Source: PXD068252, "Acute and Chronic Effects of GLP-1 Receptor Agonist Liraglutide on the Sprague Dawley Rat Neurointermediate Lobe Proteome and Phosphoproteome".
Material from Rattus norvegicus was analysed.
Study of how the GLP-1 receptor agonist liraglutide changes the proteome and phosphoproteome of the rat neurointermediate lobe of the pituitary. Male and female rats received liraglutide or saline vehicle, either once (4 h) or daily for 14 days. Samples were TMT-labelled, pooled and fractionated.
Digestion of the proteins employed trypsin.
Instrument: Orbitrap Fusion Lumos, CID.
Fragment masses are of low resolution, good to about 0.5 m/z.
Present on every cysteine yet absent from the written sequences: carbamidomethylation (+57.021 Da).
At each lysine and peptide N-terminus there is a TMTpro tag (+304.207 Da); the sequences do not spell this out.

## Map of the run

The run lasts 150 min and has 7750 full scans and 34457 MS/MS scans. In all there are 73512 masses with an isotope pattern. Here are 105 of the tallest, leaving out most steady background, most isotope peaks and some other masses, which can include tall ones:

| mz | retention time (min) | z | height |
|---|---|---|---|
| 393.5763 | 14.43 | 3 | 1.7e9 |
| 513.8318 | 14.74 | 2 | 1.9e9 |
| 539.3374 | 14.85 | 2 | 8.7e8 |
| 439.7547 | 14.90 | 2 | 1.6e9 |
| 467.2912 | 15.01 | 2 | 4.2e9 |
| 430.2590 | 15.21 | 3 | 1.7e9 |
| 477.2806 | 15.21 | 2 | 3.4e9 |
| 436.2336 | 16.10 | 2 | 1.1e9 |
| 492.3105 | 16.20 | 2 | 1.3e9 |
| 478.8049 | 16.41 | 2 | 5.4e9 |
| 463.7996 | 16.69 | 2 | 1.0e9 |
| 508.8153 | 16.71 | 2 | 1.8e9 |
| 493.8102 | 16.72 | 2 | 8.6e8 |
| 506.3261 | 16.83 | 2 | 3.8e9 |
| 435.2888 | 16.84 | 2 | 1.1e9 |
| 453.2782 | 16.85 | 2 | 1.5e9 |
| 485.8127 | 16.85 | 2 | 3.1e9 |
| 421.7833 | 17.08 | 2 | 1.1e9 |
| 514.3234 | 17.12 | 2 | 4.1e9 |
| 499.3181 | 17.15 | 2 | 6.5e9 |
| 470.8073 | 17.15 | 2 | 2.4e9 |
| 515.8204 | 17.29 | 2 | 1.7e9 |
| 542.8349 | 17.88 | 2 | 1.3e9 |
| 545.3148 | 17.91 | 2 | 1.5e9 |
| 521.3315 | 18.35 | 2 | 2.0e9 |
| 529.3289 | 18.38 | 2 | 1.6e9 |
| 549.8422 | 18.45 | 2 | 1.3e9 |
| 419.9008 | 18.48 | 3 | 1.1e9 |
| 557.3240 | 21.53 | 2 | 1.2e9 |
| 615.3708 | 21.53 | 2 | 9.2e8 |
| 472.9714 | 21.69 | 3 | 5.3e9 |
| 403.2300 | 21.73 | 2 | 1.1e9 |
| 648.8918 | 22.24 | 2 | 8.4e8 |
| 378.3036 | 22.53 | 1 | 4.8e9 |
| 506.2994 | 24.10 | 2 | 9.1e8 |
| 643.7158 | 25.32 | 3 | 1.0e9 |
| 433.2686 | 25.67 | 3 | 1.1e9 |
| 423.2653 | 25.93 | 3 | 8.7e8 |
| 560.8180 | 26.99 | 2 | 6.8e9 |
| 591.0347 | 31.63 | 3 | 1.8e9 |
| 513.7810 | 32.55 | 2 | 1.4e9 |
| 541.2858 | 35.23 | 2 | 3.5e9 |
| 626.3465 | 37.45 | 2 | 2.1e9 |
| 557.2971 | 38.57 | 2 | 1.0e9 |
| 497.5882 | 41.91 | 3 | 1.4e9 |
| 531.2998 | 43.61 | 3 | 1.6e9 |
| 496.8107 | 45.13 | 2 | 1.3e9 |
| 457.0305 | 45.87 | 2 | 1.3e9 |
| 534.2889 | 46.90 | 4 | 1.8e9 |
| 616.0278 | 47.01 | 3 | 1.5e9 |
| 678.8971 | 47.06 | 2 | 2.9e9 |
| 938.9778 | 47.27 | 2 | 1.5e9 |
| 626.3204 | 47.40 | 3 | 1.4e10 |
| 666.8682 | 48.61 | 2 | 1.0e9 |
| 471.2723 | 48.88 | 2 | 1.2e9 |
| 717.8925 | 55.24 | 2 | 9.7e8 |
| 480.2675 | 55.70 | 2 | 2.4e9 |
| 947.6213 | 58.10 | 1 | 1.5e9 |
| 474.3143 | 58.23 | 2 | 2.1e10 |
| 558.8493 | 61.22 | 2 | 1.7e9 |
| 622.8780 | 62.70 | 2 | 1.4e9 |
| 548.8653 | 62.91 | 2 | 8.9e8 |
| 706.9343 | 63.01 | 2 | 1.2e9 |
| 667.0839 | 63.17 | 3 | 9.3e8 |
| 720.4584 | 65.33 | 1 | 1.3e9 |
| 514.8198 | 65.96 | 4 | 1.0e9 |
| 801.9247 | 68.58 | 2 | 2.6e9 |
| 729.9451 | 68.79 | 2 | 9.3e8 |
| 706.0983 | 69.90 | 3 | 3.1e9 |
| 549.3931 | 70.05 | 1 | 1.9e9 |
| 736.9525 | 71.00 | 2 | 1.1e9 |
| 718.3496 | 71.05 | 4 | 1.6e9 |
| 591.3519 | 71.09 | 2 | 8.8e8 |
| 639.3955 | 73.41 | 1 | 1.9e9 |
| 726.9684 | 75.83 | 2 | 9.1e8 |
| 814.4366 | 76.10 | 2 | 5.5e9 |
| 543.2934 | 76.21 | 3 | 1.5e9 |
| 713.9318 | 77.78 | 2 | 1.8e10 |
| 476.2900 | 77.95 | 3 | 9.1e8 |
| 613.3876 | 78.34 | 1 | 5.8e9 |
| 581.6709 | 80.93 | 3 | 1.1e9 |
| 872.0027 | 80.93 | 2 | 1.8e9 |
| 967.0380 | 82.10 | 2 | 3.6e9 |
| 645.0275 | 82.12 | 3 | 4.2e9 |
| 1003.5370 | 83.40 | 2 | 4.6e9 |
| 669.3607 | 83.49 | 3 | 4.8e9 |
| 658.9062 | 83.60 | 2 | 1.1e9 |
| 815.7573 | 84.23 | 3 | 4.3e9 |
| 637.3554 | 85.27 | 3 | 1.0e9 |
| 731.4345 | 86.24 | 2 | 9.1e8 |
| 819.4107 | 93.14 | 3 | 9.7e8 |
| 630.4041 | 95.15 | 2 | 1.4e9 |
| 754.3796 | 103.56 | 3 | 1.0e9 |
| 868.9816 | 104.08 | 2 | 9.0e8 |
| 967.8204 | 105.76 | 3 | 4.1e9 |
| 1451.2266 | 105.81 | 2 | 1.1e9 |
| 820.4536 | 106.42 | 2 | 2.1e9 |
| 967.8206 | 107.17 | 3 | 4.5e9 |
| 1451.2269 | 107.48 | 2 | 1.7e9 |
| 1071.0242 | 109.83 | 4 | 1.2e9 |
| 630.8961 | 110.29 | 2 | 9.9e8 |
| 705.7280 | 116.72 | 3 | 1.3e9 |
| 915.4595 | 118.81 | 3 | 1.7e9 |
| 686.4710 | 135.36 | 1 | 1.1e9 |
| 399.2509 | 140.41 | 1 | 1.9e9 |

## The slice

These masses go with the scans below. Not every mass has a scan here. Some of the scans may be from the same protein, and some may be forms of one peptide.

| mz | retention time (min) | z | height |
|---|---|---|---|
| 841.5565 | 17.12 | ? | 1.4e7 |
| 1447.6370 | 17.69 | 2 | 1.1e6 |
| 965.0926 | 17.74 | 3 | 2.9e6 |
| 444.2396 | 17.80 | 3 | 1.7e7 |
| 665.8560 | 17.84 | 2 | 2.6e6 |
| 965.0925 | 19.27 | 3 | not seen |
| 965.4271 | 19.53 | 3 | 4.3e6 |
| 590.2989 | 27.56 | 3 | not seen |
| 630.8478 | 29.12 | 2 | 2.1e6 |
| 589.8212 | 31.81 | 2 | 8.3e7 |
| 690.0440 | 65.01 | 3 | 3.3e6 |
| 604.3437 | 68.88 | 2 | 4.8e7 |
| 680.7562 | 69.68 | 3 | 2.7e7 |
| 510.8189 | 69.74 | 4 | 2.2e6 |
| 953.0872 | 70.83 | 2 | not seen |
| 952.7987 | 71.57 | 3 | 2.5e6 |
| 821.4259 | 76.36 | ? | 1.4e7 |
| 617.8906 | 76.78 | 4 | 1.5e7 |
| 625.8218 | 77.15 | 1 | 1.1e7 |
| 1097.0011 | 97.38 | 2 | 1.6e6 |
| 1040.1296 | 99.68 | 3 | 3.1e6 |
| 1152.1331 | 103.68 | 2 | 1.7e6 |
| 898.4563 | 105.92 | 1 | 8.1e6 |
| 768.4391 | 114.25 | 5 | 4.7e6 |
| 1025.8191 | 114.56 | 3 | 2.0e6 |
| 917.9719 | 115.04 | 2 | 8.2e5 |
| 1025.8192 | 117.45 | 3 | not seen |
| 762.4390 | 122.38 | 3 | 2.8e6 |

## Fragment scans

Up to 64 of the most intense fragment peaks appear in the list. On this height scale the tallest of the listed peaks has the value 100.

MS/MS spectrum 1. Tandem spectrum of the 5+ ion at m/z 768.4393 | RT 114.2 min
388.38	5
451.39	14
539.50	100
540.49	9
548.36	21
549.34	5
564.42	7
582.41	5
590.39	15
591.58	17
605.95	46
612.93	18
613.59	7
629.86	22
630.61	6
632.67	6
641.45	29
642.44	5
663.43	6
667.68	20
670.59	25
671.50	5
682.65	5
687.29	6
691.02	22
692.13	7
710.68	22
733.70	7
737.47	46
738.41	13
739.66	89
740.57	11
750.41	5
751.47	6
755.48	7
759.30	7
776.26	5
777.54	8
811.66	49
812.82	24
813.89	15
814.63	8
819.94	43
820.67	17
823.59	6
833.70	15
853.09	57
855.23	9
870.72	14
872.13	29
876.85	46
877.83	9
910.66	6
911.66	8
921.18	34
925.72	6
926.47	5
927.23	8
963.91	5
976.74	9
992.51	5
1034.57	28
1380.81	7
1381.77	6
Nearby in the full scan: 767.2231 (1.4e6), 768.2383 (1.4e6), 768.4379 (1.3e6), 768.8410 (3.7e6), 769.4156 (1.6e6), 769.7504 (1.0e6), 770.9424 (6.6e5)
Assignment: EGVFPDNFAVQISELDKDFPKPK as its M+1 isotope (prob. 98%)
Interpreted peaks:
y1: 451.39
y2: 548.36
y4 2+: 539.50
y5 2+: 612.93
y6 2+: 670.59
y11 3+: 739.66
y13 3+: 819.94
y14 3+: 853.09
y15 3+: 876.85
y16 3+: 925.72
y19 3+: 1034.57
b3: 590.39
b4: 737.47
b8 2+: 605.95
b9 2+: 641.45
b10 2+: 691.02
b12 2+: 811.66
b13 2+: 855.23
b14-H2O 2+: 910.66
y2 M+1: 549.34
b4 M+1: 738.41

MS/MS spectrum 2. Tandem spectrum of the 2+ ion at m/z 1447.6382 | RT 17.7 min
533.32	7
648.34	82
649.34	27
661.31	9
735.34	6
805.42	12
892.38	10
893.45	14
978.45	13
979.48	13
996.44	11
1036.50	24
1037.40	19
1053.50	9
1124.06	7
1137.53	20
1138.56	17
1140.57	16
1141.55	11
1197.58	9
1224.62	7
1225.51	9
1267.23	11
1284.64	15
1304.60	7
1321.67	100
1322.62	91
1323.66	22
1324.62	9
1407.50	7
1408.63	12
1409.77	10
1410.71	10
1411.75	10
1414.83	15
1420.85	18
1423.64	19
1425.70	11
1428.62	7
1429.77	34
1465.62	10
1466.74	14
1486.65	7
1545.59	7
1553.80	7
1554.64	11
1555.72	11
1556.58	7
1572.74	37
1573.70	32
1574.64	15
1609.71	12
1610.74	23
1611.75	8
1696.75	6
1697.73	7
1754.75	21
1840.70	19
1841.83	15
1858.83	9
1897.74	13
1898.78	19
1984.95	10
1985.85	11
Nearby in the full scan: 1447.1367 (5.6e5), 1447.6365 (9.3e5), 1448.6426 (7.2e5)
Assignment: GGGGN[Deamidated]SSSSGSGSGSGSPSTGSSGSSSSPGAR as its M+1 isotope (prob. 90%)
Interpreted peaks:
y7: 661.31
y13: 1137.53
y14: 1224.62
y15: 1321.67
y16: 1408.63
y17: 1465.62
y19: 1609.71
y20: 1696.75
y24: 1984.95
b4: 533.32
b5: 648.34
b6: 735.34
b9: 996.44
b10: 1053.50
b11: 1140.57
b12: 1197.58
b13: 1284.64
b15: 1428.62
b17: 1572.74
y15-NH3: 1304.60
b9-H2O: 978.45
b15-NH3: 1411.75
b17-H2O: 1554.64
y9 or b7-NH3: 805.42
y10 or b8-NH3: 892.38
y11 or b9-NH3: 979.48
y12 or b10-NH3: 1036.50
y23 or b21-NH3: 1897.74
b5 M+1: 649.34
y13 M+1: 1138.56
b11 M+1: 1141.55
y15 M+1: 1322.62
y16 M+1: 1409.77
b17 M+1: 1573.70
y20 M+1: 1697.73
y24 M+1: 1985.85

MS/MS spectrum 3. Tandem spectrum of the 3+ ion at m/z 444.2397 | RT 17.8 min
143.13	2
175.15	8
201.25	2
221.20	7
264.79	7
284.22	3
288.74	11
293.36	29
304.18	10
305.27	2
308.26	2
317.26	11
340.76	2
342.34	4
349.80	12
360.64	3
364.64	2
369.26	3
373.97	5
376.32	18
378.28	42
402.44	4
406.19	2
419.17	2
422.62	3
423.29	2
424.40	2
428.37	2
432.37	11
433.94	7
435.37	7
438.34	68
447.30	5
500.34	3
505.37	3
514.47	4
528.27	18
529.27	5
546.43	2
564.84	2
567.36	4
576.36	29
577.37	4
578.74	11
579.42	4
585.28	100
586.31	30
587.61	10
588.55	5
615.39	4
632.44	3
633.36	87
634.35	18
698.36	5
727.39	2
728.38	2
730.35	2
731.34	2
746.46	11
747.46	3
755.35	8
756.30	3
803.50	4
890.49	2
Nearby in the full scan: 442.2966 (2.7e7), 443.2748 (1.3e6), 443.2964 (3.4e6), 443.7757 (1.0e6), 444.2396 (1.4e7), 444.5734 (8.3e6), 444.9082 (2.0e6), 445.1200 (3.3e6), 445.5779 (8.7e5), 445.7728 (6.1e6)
Assignment: AAEGLGSHER (prob. 99%)
Interpreted peaks:
y1: 175.15
y2: 304.18
y3 2+: 221.20
y4: 528.27
y4 2+: 264.79
y5: 585.28
y5 2+: 293.36
y6: 698.36
y6 2+: 349.80
y7: 755.35
y7 2+: 378.28
b1: 376.32
b2: 447.30
b3: 576.36
b3 2+: 288.74
b4: 633.36
b4 2+: 317.26
b5: 746.46
b6: 803.50
b6 2+: 402.44
b7: 890.49
b8 2+: 514.47
b9 2+: 578.74
y3-H2O: 423.29
y7-H2O 2+: 369.26
b4-H2O: 615.39
precursor-H2O 3+: 438.34
y4 M+1: 529.27
b3 M+1: 577.37
y5 M+1: 586.31
b4 M+1: 634.35
b5 M+1: 747.46
y7 M+1: 756.30

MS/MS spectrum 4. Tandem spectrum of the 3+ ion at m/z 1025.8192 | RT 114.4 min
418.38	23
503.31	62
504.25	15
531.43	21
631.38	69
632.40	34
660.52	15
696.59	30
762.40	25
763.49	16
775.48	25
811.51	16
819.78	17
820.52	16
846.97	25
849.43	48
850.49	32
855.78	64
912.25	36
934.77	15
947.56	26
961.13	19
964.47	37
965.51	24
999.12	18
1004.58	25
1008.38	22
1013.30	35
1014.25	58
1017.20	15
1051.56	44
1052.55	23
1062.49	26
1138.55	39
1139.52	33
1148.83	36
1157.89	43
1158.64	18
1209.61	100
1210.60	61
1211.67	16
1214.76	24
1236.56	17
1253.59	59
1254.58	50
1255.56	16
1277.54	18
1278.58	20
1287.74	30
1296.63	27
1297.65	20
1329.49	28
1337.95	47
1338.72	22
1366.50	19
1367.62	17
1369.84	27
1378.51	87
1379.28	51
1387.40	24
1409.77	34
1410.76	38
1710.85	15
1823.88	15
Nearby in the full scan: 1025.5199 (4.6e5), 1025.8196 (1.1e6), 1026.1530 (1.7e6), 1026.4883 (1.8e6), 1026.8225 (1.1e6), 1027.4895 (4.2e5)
Assignment: LLEDGDDFSLNDALDSSN[Deamidated]SMQTVQR (prob. 85%); else LLEDGDDFSLNDALDSSNSMQ[Deamidated]TVQR (prob. 10%)
The site of the modification is ambiguous.
Interpreted peaks for the first candidate:
y4: 503.31
y5: 631.38
y6: 762.40
y7: 849.43
y8: 964.47
y9: 1051.56
y10: 1138.55
y11: 1253.59
y12: 1366.50
y24 2+: 1329.49
b1: 418.38
b2: 531.43
b3: 660.52
b4: 775.48
b6: 947.56
b7: 1062.49
b8: 1209.61
b9: 1296.63
b10: 1409.77
b12 2+: 819.78
b13 2+: 855.78
b14 2+: 912.25
b16 2+: 1013.30
b19 2+: 1157.89
b22 2+: 1337.95
b23 2+: 1387.40
y11-NH3: 1236.56
b19-H2O 2+: 1148.83
y4 M+1: 504.25
y5 M+1: 632.40
y6 M+1: 763.49
y7 M+1: 850.49
y8 M+1: 965.51
y9 M+1: 1052.55
y10 M+1: 1139.52
b8 M+1: 1210.60
y11 M+1: 1254.58
b9 M+1: 1297.65
y12 M+1: 1367.62

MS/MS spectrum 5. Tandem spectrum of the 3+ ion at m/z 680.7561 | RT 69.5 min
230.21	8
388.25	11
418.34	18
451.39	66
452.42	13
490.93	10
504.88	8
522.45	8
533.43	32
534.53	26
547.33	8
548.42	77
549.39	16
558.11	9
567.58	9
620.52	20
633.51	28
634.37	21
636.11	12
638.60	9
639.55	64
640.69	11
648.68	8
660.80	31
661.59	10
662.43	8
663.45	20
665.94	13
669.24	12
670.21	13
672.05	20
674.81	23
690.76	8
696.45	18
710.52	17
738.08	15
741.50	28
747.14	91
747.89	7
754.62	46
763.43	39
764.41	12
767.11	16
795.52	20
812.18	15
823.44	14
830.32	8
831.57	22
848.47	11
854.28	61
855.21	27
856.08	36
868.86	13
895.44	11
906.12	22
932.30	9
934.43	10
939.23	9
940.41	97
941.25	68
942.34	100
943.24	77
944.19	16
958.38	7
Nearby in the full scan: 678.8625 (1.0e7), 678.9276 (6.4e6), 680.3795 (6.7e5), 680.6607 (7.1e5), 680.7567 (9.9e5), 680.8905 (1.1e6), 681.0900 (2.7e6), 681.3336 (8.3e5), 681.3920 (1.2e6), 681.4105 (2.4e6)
Assignment: IDTEPLSKPK (prob. 99%)
Interpreted peaks:
y1: 451.39
y2: 548.42
y3 2+: 490.93
y6 2+: 639.55
y8 2+: 754.62
y9 2+: 812.18
b1: 418.34
b2: 533.43
b4: 763.43
b8 2+: 747.14
b9 2+: 795.52
b8-H2O 2+: 738.08
precursor-H2O 3+: 674.81
y1 M+1: 452.42
y2 M+1: 549.39
b4 M+1: 764.41

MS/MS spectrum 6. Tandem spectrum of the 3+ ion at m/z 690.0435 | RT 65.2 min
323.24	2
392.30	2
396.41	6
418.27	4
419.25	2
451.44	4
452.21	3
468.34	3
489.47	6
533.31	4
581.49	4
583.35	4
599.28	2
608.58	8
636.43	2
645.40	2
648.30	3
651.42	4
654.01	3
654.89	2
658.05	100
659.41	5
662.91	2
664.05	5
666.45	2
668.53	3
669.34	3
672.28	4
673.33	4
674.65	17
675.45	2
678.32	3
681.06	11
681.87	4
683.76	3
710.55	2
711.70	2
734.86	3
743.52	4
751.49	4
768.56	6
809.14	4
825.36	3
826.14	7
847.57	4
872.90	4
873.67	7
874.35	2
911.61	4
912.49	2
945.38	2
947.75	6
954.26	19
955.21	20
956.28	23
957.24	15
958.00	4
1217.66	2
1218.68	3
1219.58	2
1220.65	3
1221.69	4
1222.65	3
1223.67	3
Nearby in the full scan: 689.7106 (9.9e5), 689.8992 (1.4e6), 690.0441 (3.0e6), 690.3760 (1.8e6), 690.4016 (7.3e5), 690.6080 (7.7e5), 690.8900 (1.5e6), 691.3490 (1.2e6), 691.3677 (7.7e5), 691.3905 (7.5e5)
Assignment: FMPAPQDADSKPR (prob. 90%)
Interpreted peaks:
y8: 1220.65
y9 2+: 659.41
y11 2+: 743.52
y12 2+: 809.14
b2: 583.35
b4: 751.49
b12 2+: 947.75
b10-NH3 2+: 674.65

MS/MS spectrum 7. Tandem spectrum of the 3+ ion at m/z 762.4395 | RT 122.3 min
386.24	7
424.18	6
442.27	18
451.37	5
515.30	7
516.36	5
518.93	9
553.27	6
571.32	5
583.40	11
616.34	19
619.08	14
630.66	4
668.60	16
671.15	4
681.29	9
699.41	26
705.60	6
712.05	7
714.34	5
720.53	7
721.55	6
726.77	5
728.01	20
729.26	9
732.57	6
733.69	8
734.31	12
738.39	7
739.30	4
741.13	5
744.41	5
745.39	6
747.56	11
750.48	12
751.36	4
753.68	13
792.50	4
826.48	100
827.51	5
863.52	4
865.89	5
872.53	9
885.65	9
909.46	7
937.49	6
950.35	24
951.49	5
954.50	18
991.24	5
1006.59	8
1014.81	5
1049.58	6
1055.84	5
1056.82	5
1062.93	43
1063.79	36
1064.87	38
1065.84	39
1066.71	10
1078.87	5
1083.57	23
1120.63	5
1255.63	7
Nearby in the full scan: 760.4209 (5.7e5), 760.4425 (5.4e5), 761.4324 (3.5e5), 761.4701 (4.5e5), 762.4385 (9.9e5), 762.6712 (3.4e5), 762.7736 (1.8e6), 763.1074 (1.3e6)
Assignment: GKIEEAVSAFEELVR (prob. 99%)
Interpreted peaks:
y6: 792.50
y7: 863.52
y9: 1049.58
y10: 1120.63
b4 2+: 518.93
b5 2+: 583.40
b6 2+: 619.08
b7 2+: 668.60
b8 2+: 712.05
b9 2+: 747.56
b11 2+: 885.65
b13 2+: 1006.59
y11-H2O 2+: 616.34
y12-NH3 2+ or y12-H2O 2+: 681.29
y8 or b12 2+: 950.35

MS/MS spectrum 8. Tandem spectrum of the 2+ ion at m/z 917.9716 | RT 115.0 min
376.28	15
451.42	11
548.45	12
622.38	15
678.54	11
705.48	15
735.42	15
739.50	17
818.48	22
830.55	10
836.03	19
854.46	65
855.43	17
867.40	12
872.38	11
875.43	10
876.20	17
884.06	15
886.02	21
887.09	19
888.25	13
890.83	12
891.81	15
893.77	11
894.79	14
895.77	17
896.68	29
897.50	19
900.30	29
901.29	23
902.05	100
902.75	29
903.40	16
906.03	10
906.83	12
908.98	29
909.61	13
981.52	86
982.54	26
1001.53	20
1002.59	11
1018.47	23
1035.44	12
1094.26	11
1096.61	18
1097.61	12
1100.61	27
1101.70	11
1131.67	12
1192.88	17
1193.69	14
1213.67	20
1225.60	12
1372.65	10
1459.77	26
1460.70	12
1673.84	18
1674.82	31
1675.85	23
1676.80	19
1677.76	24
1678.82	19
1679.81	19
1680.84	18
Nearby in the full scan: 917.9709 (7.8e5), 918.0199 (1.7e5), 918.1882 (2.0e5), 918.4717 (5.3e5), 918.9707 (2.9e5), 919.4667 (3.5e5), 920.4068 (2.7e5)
Assignment: ASFEDFVISQMTR (prob. 99%)
Interpreted peaks:
y5: 622.38
y6: 735.42
y8: 981.52
y9: 1096.61
y10: 1225.60
y11: 1372.65
y12: 1459.77
b1: 376.28
b4: 739.50
b5: 854.46
b6: 1001.53
b7: 1100.61
b8: 1213.67
precursor-H2O 2+: 908.98
b5 M+1: 855.43
y8 M+1: 982.54
b6 M+1: 1002.59
y9 M+1: 1097.61
b7 M+1: 1101.70
y12 M+1: 1460.70

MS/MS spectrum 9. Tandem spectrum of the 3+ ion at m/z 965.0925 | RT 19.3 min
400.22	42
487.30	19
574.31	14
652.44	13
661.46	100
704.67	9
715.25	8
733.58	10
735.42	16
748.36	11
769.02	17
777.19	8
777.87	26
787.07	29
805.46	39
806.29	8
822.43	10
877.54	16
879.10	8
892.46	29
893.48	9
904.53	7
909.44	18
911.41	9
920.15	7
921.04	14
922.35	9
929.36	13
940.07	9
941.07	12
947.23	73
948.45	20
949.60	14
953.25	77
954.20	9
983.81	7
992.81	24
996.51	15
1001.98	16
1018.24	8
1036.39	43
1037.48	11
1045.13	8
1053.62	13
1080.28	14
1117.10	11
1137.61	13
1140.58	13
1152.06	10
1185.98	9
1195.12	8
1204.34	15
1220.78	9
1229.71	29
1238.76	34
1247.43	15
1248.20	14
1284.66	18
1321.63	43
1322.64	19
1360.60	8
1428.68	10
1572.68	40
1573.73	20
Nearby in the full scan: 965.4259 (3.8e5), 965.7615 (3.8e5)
Assignment: GGGGN[Deamidated]SSSSGSGSGSGSPSTGSSGSSSSPGAR (prob. 90%)
Interpreted peaks:
y4: 400.22
y5: 487.30
y6: 574.31
y7: 661.46
y8: 748.36
y9: 805.46
y10: 892.46
y13: 1137.61
y15: 1321.63
y17 2+: 733.58
y18 2+: 777.19
y21 2+: 877.54
y22 2+: 921.04
y26 2+: 1080.28
b6: 735.42
b7: 822.43
b8: 909.44
b9: 996.51
b10: 1053.62
b11: 1140.58
b13: 1284.66
b15: 1428.68
b17: 1572.68
b17 2+: 787.07
b19 2+: 879.10
b20 2+: 929.36
b23 2+: 1045.13
b25 2+: 1117.10
b27 2+: 1204.34
b28 2+: 1247.43
y24-H2O 2+: 983.81
b17-H2O 2+: 777.87
b27-H2O 2+: 1195.12
y25 2+ or y12: 1036.39
y9 M+1: 806.29
y10 M+1: 893.48
y15 M+1: 1322.64
b17 M+1: 1573.73

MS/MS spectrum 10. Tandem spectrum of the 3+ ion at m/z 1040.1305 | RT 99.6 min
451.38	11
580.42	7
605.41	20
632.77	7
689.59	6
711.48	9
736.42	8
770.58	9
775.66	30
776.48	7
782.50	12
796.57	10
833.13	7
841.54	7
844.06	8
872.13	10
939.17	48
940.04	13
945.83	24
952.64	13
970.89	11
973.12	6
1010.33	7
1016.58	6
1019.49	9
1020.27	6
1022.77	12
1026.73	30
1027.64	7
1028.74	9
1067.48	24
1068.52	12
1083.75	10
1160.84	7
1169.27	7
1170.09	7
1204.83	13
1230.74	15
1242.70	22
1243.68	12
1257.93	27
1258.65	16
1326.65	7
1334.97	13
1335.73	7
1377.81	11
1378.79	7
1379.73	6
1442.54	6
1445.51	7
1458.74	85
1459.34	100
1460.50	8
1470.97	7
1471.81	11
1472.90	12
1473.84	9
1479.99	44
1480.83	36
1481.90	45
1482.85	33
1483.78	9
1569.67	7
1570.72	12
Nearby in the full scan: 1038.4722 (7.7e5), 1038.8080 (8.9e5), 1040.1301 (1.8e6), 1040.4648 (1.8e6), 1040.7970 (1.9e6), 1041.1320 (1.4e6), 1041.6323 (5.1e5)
Assignment: not identified

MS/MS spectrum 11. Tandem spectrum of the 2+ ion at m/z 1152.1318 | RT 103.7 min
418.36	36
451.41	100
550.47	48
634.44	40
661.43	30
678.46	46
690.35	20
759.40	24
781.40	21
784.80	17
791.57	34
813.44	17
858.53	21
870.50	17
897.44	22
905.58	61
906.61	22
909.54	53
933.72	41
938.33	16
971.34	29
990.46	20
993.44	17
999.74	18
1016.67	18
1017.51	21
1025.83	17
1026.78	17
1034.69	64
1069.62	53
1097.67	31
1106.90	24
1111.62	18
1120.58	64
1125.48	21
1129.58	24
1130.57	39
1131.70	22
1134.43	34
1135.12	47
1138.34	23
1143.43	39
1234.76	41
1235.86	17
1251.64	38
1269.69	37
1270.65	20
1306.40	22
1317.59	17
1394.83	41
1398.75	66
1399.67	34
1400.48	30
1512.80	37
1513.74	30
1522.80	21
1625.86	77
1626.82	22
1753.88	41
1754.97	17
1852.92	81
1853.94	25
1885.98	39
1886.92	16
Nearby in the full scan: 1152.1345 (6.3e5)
Assignment: ISEFQCSIENLQVK (prob. 99%)
Interpreted peaks:
y1: 451.41
y2: 550.47
y3: 678.46
y4: 791.57
y5: 905.58
y6: 1034.69
y8: 1234.76
y9: 1394.83
y10: 1522.80
y13: 1885.98
b1: 418.36
b3: 634.44
b4: 781.40
b5: 909.54
b6: 1069.62
b8: 1269.69
b9: 1398.75
b10: 1512.80
b11: 1625.86
b12: 1753.88
b13: 1852.92
y3-NH3: 661.43
y6-H2O: 1016.67
b8-H2O: 1251.64
precursor-H2O 2+: 1143.43
y5 M+1: 906.61
y8 M+1: 1235.86
b8 M+1: 1270.65
b9 M+1: 1399.67
b10 M+1: 1513.74
b11 M+1: 1626.82
b12 M+1: 1754.97
b13 M+1: 1853.94
y13 M+1: 1886.92

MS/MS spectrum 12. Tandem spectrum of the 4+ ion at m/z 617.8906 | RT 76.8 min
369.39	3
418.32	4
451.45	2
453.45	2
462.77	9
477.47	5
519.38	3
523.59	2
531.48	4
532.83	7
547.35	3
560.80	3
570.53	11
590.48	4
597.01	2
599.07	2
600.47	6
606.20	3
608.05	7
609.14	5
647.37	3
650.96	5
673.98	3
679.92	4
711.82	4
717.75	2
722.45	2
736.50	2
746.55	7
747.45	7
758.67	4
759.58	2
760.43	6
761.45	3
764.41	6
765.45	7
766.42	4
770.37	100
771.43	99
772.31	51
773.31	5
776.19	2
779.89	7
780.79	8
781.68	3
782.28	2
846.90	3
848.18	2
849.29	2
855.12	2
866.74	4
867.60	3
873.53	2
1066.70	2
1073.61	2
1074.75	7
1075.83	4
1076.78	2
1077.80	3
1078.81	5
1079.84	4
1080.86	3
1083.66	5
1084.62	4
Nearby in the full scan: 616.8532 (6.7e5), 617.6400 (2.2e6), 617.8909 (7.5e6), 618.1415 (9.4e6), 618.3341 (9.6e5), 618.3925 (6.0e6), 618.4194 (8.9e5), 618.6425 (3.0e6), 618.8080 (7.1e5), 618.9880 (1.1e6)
Assignment: KSEKPLILQSLGSR (prob. 99%)
Interpreted peaks:
y5: 519.38
y6: 647.37
y7: 760.43
y8: 873.53
y10: 1083.66
y11 2+: 758.67
b4 3+: 462.77
b7 3+: 570.53
y7 M+1: 761.45
y10 M+1: 1084.62

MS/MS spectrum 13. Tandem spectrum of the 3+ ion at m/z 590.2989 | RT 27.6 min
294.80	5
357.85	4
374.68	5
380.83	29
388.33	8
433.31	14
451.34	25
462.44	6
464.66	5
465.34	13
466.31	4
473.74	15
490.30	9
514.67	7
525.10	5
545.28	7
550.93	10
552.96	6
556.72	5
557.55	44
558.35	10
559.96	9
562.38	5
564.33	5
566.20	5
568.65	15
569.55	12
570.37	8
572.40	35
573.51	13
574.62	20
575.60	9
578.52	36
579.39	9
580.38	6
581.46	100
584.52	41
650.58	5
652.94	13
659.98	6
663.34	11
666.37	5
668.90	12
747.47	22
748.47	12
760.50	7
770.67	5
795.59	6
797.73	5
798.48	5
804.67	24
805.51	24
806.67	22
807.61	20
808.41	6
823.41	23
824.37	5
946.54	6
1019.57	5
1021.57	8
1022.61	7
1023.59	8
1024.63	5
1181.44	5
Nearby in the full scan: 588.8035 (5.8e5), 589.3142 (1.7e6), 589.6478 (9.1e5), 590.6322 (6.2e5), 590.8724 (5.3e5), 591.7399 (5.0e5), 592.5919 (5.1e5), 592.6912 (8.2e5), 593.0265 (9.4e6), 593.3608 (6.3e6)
Assignment: CPTCPTCHK (prob. 99%)
Interpreted peaks:
y1: 451.34
y2 2+: 294.80
y3: 748.47
y5: 946.54
y5 2+: 473.74
y8 2+: 652.94
b1: 465.34
b2: 562.38
b3: 663.34
b4: 823.41
b6: 1021.57
b7: 1181.44
b8 2+: 659.98
y1-H2O: 433.31
precursor-H2O 3+: 584.52
b1 M+1: 466.31
b4 M+1: 824.37

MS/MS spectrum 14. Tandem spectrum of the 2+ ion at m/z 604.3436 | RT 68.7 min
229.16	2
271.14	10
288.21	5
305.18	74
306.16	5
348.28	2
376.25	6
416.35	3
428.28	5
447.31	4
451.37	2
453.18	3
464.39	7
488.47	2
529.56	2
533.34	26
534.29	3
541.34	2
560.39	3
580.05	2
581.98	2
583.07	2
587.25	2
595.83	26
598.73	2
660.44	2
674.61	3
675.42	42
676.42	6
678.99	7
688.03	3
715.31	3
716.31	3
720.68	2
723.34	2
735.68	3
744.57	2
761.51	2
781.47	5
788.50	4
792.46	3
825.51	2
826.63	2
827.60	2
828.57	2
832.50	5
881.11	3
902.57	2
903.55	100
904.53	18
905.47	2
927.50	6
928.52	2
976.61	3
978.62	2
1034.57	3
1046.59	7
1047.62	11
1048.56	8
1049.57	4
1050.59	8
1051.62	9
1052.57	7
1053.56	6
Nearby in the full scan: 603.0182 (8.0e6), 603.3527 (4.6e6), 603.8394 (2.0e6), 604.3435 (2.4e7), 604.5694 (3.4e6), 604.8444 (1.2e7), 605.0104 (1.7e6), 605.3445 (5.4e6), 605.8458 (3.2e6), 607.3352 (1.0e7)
Assignment: no confident match

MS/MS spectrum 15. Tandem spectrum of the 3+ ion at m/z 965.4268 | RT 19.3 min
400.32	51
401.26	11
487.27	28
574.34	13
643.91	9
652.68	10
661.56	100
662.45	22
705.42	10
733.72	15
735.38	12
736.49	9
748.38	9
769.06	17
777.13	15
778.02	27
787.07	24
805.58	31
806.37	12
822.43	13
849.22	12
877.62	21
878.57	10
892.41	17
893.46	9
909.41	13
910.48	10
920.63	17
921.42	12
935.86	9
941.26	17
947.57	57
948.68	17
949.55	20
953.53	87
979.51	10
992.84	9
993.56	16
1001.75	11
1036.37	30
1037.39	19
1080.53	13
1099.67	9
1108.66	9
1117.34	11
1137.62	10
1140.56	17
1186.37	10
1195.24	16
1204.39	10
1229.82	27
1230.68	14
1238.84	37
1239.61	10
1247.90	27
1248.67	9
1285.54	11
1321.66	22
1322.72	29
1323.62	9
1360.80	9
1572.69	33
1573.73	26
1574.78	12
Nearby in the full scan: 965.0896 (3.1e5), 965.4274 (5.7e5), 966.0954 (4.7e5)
Assignment: GGGGN[Deamidated]SSSSGSGSGSGSPSTGSSGSSSSPGAR as its M+1 isotope (prob. 90%)
Interpreted peaks:
y4: 400.32
y5: 487.27
y6: 574.34
y8: 748.38
y11: 979.51
y13: 1137.62
y15: 1321.66
y17 2+: 733.72
y18 2+: 777.13
y19 2+: 805.58
y20 2+: 849.22
y21 2+: 877.62
y23 2+: 949.55
b6: 735.38
b7: 822.43
b8: 909.41
b11: 1140.56
b17: 1572.69
b17 2+: 787.07
b22 2+: 1001.75
b25 2+: 1117.34
b27 2+: 1204.39
b28 2+: 1247.90
b17-H2O 2+: 778.02
b27-H2O 2+: 1195.24
b28-H2O 2+: 1238.84
y7 or y15 2+: 661.56
y10 or b8-NH3: 892.41
b17 M+1: 1573.73

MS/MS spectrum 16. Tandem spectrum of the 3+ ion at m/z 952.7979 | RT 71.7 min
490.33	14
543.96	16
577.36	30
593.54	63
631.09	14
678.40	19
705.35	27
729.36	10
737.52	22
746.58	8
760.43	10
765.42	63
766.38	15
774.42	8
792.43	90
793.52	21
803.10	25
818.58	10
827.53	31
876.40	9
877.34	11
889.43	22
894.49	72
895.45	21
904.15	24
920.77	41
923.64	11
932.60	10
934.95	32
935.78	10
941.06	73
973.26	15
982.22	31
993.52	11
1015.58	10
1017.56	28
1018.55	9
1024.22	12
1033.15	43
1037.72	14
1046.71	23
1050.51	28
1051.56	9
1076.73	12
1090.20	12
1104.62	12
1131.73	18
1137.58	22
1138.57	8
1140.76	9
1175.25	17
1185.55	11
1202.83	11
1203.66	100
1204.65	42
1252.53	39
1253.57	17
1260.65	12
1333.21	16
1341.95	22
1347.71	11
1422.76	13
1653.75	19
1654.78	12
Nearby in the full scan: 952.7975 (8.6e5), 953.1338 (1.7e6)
Assignment: SANQSPQSVGSSGIDSGVESTSDSLR (prob. 99%)
Interpreted peaks:
y4: 490.33
y6: 678.40
y7: 765.42
y8: 894.49
y9: 993.52
y10: 1050.51
y11: 1137.58
y12: 1252.53
y14: 1422.76
y17: 1653.75
y17 2+: 827.53
y19 2+: 920.77
y21 2+: 1033.15
y22 2+: 1076.73
b4: 705.35
b5: 792.43
b6: 889.43
b7: 1017.56
b8: 1104.62
b9: 1203.66
b10: 1260.65
b11: 1347.71
b14 2+: 803.10
b16 2+: 904.15
b17 2+: 932.60
b18 2+: 982.22
b19 2+: 1046.71
b20 2+: 1090.20
b25 2+: 1341.95
y8-H2O: 876.40
y17-H2O 2+: 818.58
b5-H2O: 774.42
b9-H2O: 1185.55
b13-H2O 2+: 737.52
b17-H2O 2+: 923.64
b18-H2O 2+: 973.26
b19-H2O 2+: 1037.72
b22-H2O 2+: 1175.25
y5 or b3: 577.36
b13 2+ or y15-H2O 2+: 746.58
y18 2+ or y8-NH3: 877.34
b21-H2O 2+ or y23-H2O 2+: 1131.73
y23 2+ or b21 2+: 1140.76
y7 M+1: 766.38
b5 M+1: 793.52
y8 M+1: 895.45
b7 M+1: 1018.55
y10 M+1: 1051.56
y11 M+1: 1138.57
b9 M+1: 1204.65
y12 M+1: 1253.57
y17 M+1: 1654.78

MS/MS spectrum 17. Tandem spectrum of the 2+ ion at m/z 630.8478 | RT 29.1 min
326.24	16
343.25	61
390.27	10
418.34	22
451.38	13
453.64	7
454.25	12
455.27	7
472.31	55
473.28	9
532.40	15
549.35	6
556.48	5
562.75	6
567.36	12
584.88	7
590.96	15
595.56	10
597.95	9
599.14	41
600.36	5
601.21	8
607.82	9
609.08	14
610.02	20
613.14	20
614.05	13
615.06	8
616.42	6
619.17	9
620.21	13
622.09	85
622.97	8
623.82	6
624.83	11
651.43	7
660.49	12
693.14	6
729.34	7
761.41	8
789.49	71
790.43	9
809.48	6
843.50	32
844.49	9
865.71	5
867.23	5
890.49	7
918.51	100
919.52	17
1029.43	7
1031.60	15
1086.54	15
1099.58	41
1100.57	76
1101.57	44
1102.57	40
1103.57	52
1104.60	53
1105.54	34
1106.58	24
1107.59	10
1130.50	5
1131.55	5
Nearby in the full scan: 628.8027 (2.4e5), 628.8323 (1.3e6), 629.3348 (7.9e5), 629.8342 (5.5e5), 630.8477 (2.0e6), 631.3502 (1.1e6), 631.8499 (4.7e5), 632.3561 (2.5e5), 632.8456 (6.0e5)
Assignment: LNQEEPAR (prob. 98%)
Interpreted peaks:
y3: 343.25
y4: 472.31
y5: 601.21
y6: 729.34
y7: 843.50
b1: 418.34
b2: 532.40
b3: 660.49
b4: 789.49
b5: 918.51
b7: 1086.54
y3-NH3: 326.24
y4-H2O: 454.25
a1: 390.27
a5: 890.49
precursor-H2O 2+: 622.09
y4 M+1: 473.28
b4 M+1: 790.43
y7 M+1: 844.49
b5 M+1: 919.52

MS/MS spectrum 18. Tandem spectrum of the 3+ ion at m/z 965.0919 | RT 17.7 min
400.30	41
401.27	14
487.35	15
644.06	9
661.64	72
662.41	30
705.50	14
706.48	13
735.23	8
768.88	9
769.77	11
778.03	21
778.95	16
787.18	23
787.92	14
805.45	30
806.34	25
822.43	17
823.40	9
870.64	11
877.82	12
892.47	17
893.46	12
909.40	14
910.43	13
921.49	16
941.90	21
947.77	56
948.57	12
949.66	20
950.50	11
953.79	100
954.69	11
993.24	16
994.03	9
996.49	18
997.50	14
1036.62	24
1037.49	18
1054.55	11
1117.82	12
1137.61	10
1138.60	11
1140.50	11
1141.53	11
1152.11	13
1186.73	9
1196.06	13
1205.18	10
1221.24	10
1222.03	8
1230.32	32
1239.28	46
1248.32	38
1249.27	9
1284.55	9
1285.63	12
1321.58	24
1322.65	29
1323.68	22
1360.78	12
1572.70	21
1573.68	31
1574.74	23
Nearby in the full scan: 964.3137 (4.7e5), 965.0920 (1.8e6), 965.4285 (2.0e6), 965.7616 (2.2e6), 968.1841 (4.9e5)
The same precursor as scan 9, but 2 min earlier. The peaks in common include that scan's b13, b17, b17 2+, y4, y5, y10, y13 and y15.
Assignment: GGGGN[Deamidated]SSSSGSGSGSGSPSTGSSGSSSSPGAR (prob. 80%)
Interpreted peaks:
y4: 400.30
y5: 487.35
y10: 892.47
y13: 1137.61
y15: 1321.58
y15 2+: 661.64
y23 2+: 949.66
y24 2+: 993.24
b7: 822.43
b8: 909.40
b9: 996.49
b11: 1140.50
b13: 1284.55
b17: 1572.70
b17 2+: 787.18
b17-H2O 2+: 778.03
y25 2+ or y12: 1036.62
b7 M+1: 823.40
y10 M+1: 893.46
b9 M+1: 997.50

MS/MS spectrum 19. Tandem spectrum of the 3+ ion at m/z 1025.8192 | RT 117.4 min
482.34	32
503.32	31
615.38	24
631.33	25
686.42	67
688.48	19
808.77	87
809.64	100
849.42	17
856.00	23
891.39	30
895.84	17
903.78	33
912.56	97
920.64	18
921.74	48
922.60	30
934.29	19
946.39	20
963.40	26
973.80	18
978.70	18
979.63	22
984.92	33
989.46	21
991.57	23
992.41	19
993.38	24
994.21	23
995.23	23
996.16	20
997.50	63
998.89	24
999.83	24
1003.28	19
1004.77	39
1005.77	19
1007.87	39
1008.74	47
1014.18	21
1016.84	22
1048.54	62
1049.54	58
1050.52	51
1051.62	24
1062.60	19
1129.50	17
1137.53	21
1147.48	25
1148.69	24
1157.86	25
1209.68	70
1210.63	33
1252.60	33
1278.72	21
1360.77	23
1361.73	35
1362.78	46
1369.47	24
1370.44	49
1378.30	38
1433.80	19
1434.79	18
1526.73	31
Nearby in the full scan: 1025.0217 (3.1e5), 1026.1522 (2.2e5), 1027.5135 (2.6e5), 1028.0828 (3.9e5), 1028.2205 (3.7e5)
Same precursor as scan 4, but 3 min later. A modification may sit on another residue here, which would move the fragments between the two sites. Shared peaks include that scan's b7, b8, b13 2+, b14 2+, b19 2+, y4, y5 and y7.
Assignment: LLEDGDDFSLN[Deamidated]DALDSSNSMQTVQR (prob. 80%)
Interpreted peaks:
y4: 503.32
y5: 631.33
y7: 849.42
y8: 963.40
y8 2+: 482.34
y10: 1137.53
y11: 1252.60
y17 2+: 934.29
y18 2+: 1007.87
b7: 1062.60
b8: 1209.68
b13 2+: 856.00
b14 2+: 912.56
b19 2+: 1157.86
y8-NH3: 946.39
b16-H2O 2+: 1004.77
b23-H2O 2+: 1378.30
b8 M+1: 1210.63

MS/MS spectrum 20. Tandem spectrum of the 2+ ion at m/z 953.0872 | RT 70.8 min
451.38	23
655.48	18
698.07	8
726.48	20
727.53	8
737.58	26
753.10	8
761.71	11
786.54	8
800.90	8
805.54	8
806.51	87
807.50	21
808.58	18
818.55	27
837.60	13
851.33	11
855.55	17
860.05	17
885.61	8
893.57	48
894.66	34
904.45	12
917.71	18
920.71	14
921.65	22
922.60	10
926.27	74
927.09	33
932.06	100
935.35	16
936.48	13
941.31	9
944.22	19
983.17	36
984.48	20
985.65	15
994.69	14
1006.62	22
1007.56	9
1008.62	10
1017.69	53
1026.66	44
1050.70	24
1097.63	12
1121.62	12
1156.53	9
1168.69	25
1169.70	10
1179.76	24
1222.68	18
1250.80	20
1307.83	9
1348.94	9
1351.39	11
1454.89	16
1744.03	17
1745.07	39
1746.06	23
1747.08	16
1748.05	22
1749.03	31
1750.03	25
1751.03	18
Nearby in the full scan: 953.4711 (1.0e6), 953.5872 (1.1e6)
Assignment: KALEEAGFK (prob. 99%)
Interpreted peaks:
y1: 451.38
y3: 655.48
y4: 726.48
y5: 855.55
y6: 984.48
y7: 1097.63
y8: 1168.69
b1: 737.58
b2: 808.58
b3: 921.65
b4: 1050.70
b5: 1179.76
b6: 1250.80
b7: 1307.83
b8: 1454.89
a3: 893.57
precursor-H2O 2+: 944.22
y4 M+1: 727.53
b3 M+1: 922.60
y6 M+1: 985.65
y8 M+1: 1169.70

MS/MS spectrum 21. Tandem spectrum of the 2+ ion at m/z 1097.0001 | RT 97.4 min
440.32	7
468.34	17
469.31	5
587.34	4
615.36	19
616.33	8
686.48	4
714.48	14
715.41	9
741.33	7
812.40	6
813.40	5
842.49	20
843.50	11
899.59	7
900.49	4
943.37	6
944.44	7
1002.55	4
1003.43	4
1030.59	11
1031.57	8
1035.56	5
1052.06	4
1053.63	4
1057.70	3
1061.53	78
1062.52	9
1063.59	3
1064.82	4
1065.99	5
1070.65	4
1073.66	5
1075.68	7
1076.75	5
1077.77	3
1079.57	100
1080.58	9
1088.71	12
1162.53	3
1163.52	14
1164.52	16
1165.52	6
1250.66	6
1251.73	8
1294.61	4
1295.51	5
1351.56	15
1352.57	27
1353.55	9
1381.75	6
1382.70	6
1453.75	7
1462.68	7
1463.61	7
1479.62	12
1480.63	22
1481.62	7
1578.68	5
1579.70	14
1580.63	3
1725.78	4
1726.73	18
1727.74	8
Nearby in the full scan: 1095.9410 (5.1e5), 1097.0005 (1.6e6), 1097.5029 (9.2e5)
Assignment: YFVQGMGYMASSCMTR (prob. 99%)
Interpreted peaks:
y6: 741.33
y7: 812.40
y8: 943.37
y10: 1163.52
y11: 1294.61
y12: 1351.56
y13: 1479.62
y14: 1578.68
y15: 1725.78
b1: 468.34
b2: 615.36
b3: 714.48
b4: 842.49
b5: 899.59
b6: 1030.59
b8: 1250.66
b9: 1381.75
y13-NH3: 1462.68
b7-NH3: 1070.65
a1: 440.32
a2: 587.34
a3: 686.48
a6: 1002.55
b1 M+1: 469.31
b2 M+1: 616.33
b4 M+1: 843.50
b5 M+1: 900.49
b6 M+1: 1031.57
b9 M+1: 1382.70
y13-NH3 M+1: 1463.61

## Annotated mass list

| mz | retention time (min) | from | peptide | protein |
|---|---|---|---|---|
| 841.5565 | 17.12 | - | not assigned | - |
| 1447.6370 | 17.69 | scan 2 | GGGGN[Deamidated]SSSSGSGSGSGSPSTGSSGSSSSPGAR as its M+1 isotope | Asph |
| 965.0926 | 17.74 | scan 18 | GGGGN[Deamidated]SSSSGSGSGSGSPSTGSSGSSSSPGAR (uncertain) | Asph, if the peptide is right |
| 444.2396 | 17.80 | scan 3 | AAEGLGSHER | Capn2 |
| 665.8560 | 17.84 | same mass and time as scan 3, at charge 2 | AAEGLGSHER | Capn2 |
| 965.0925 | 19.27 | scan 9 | GGGGN[Deamidated]SSSSGSGSGSGSPSTGSSGSSSSPGAR | Asph |
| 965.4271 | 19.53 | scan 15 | GGGGN[Deamidated]SSSSGSGSGSGSPSTGSSGSSSSPGAR as its M+1 isotope | Asph |
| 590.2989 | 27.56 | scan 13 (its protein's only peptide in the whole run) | CPTCPTCHK | Igh-1a (rests on one peptide) |
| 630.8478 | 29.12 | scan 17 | LNQEEPAR | Fyb1 |
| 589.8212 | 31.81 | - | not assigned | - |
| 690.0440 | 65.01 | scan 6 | FMPAPQDADSKPR | Fyb1 |
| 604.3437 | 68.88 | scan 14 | not assigned | - |
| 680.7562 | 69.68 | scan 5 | IDTEPLSKPK | Cd2ap |
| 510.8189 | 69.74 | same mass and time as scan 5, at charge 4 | IDTEPLSKPK | Cd2ap |
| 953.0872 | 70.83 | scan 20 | KALEEAGFK | Capn2 |
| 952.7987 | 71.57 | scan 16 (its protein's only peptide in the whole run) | SANQSPQSVGSSGIDSGVESTSDSLR | Lpin1 (rests on one peptide) |
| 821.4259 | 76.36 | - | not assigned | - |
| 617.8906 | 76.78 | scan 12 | KSEKPLILQSLGSR | Cd2ap |
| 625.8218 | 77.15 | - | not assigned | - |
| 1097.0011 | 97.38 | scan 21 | YFVQGMGYMASSCMTR | Ndrg2 |
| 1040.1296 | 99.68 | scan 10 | not assigned | - |
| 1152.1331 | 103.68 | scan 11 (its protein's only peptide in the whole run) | ISEFQCSIENLQVK | Vav2 (rests on one peptide) |
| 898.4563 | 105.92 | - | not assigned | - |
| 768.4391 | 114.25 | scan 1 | EGVFPDNFAVQISELDKDFPKPK as its M+1 isotope | Cd2ap |
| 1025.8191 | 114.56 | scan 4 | LLEDGDDFSLNDALDSSN[Deamidated]SMQTVQR (site uncertain) | Krt18 (or a close relative) |
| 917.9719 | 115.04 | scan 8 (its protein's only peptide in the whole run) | ASFEDFVISQMTR | Prorp (rests on one peptide) |
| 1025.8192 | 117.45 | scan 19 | LLEDGDDFSLN[Deamidated]DALDSSNSMQTVQR (uncertain) | Krt18 (or a close relative), if the peptide is right |
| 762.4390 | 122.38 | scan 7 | GKIEEAVSAFEELVR | Asph |

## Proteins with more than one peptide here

- Scans 1, 5 and 12: 3 peptides of CD2-associated protein (Cd2ap, F1LRS8). These scans cover residues 240-253, 317-339 and 437-446 of its 637 residues.
- Scans 2, 7, 9 and 15: 2 peptides of Aspartate-beta-hydroxylase (Asph, A0ABK0M848). These scans cover residues 9-40 and 349-363 of its 752 residues. Scan 18 may belong here too.
- Scans 3 and 20: 2 peptides of Calpain-2 catalytic subunit (Capn2, Q07009). These scans cover residues 14-23 and 629-637 of its 700 residues.
- Scans 6 and 17: 2 peptides of FYN-binding protein 1 (Fyb1, D3ZIE4). These scans cover residues 188-200 and 305-312 of its 830 residues.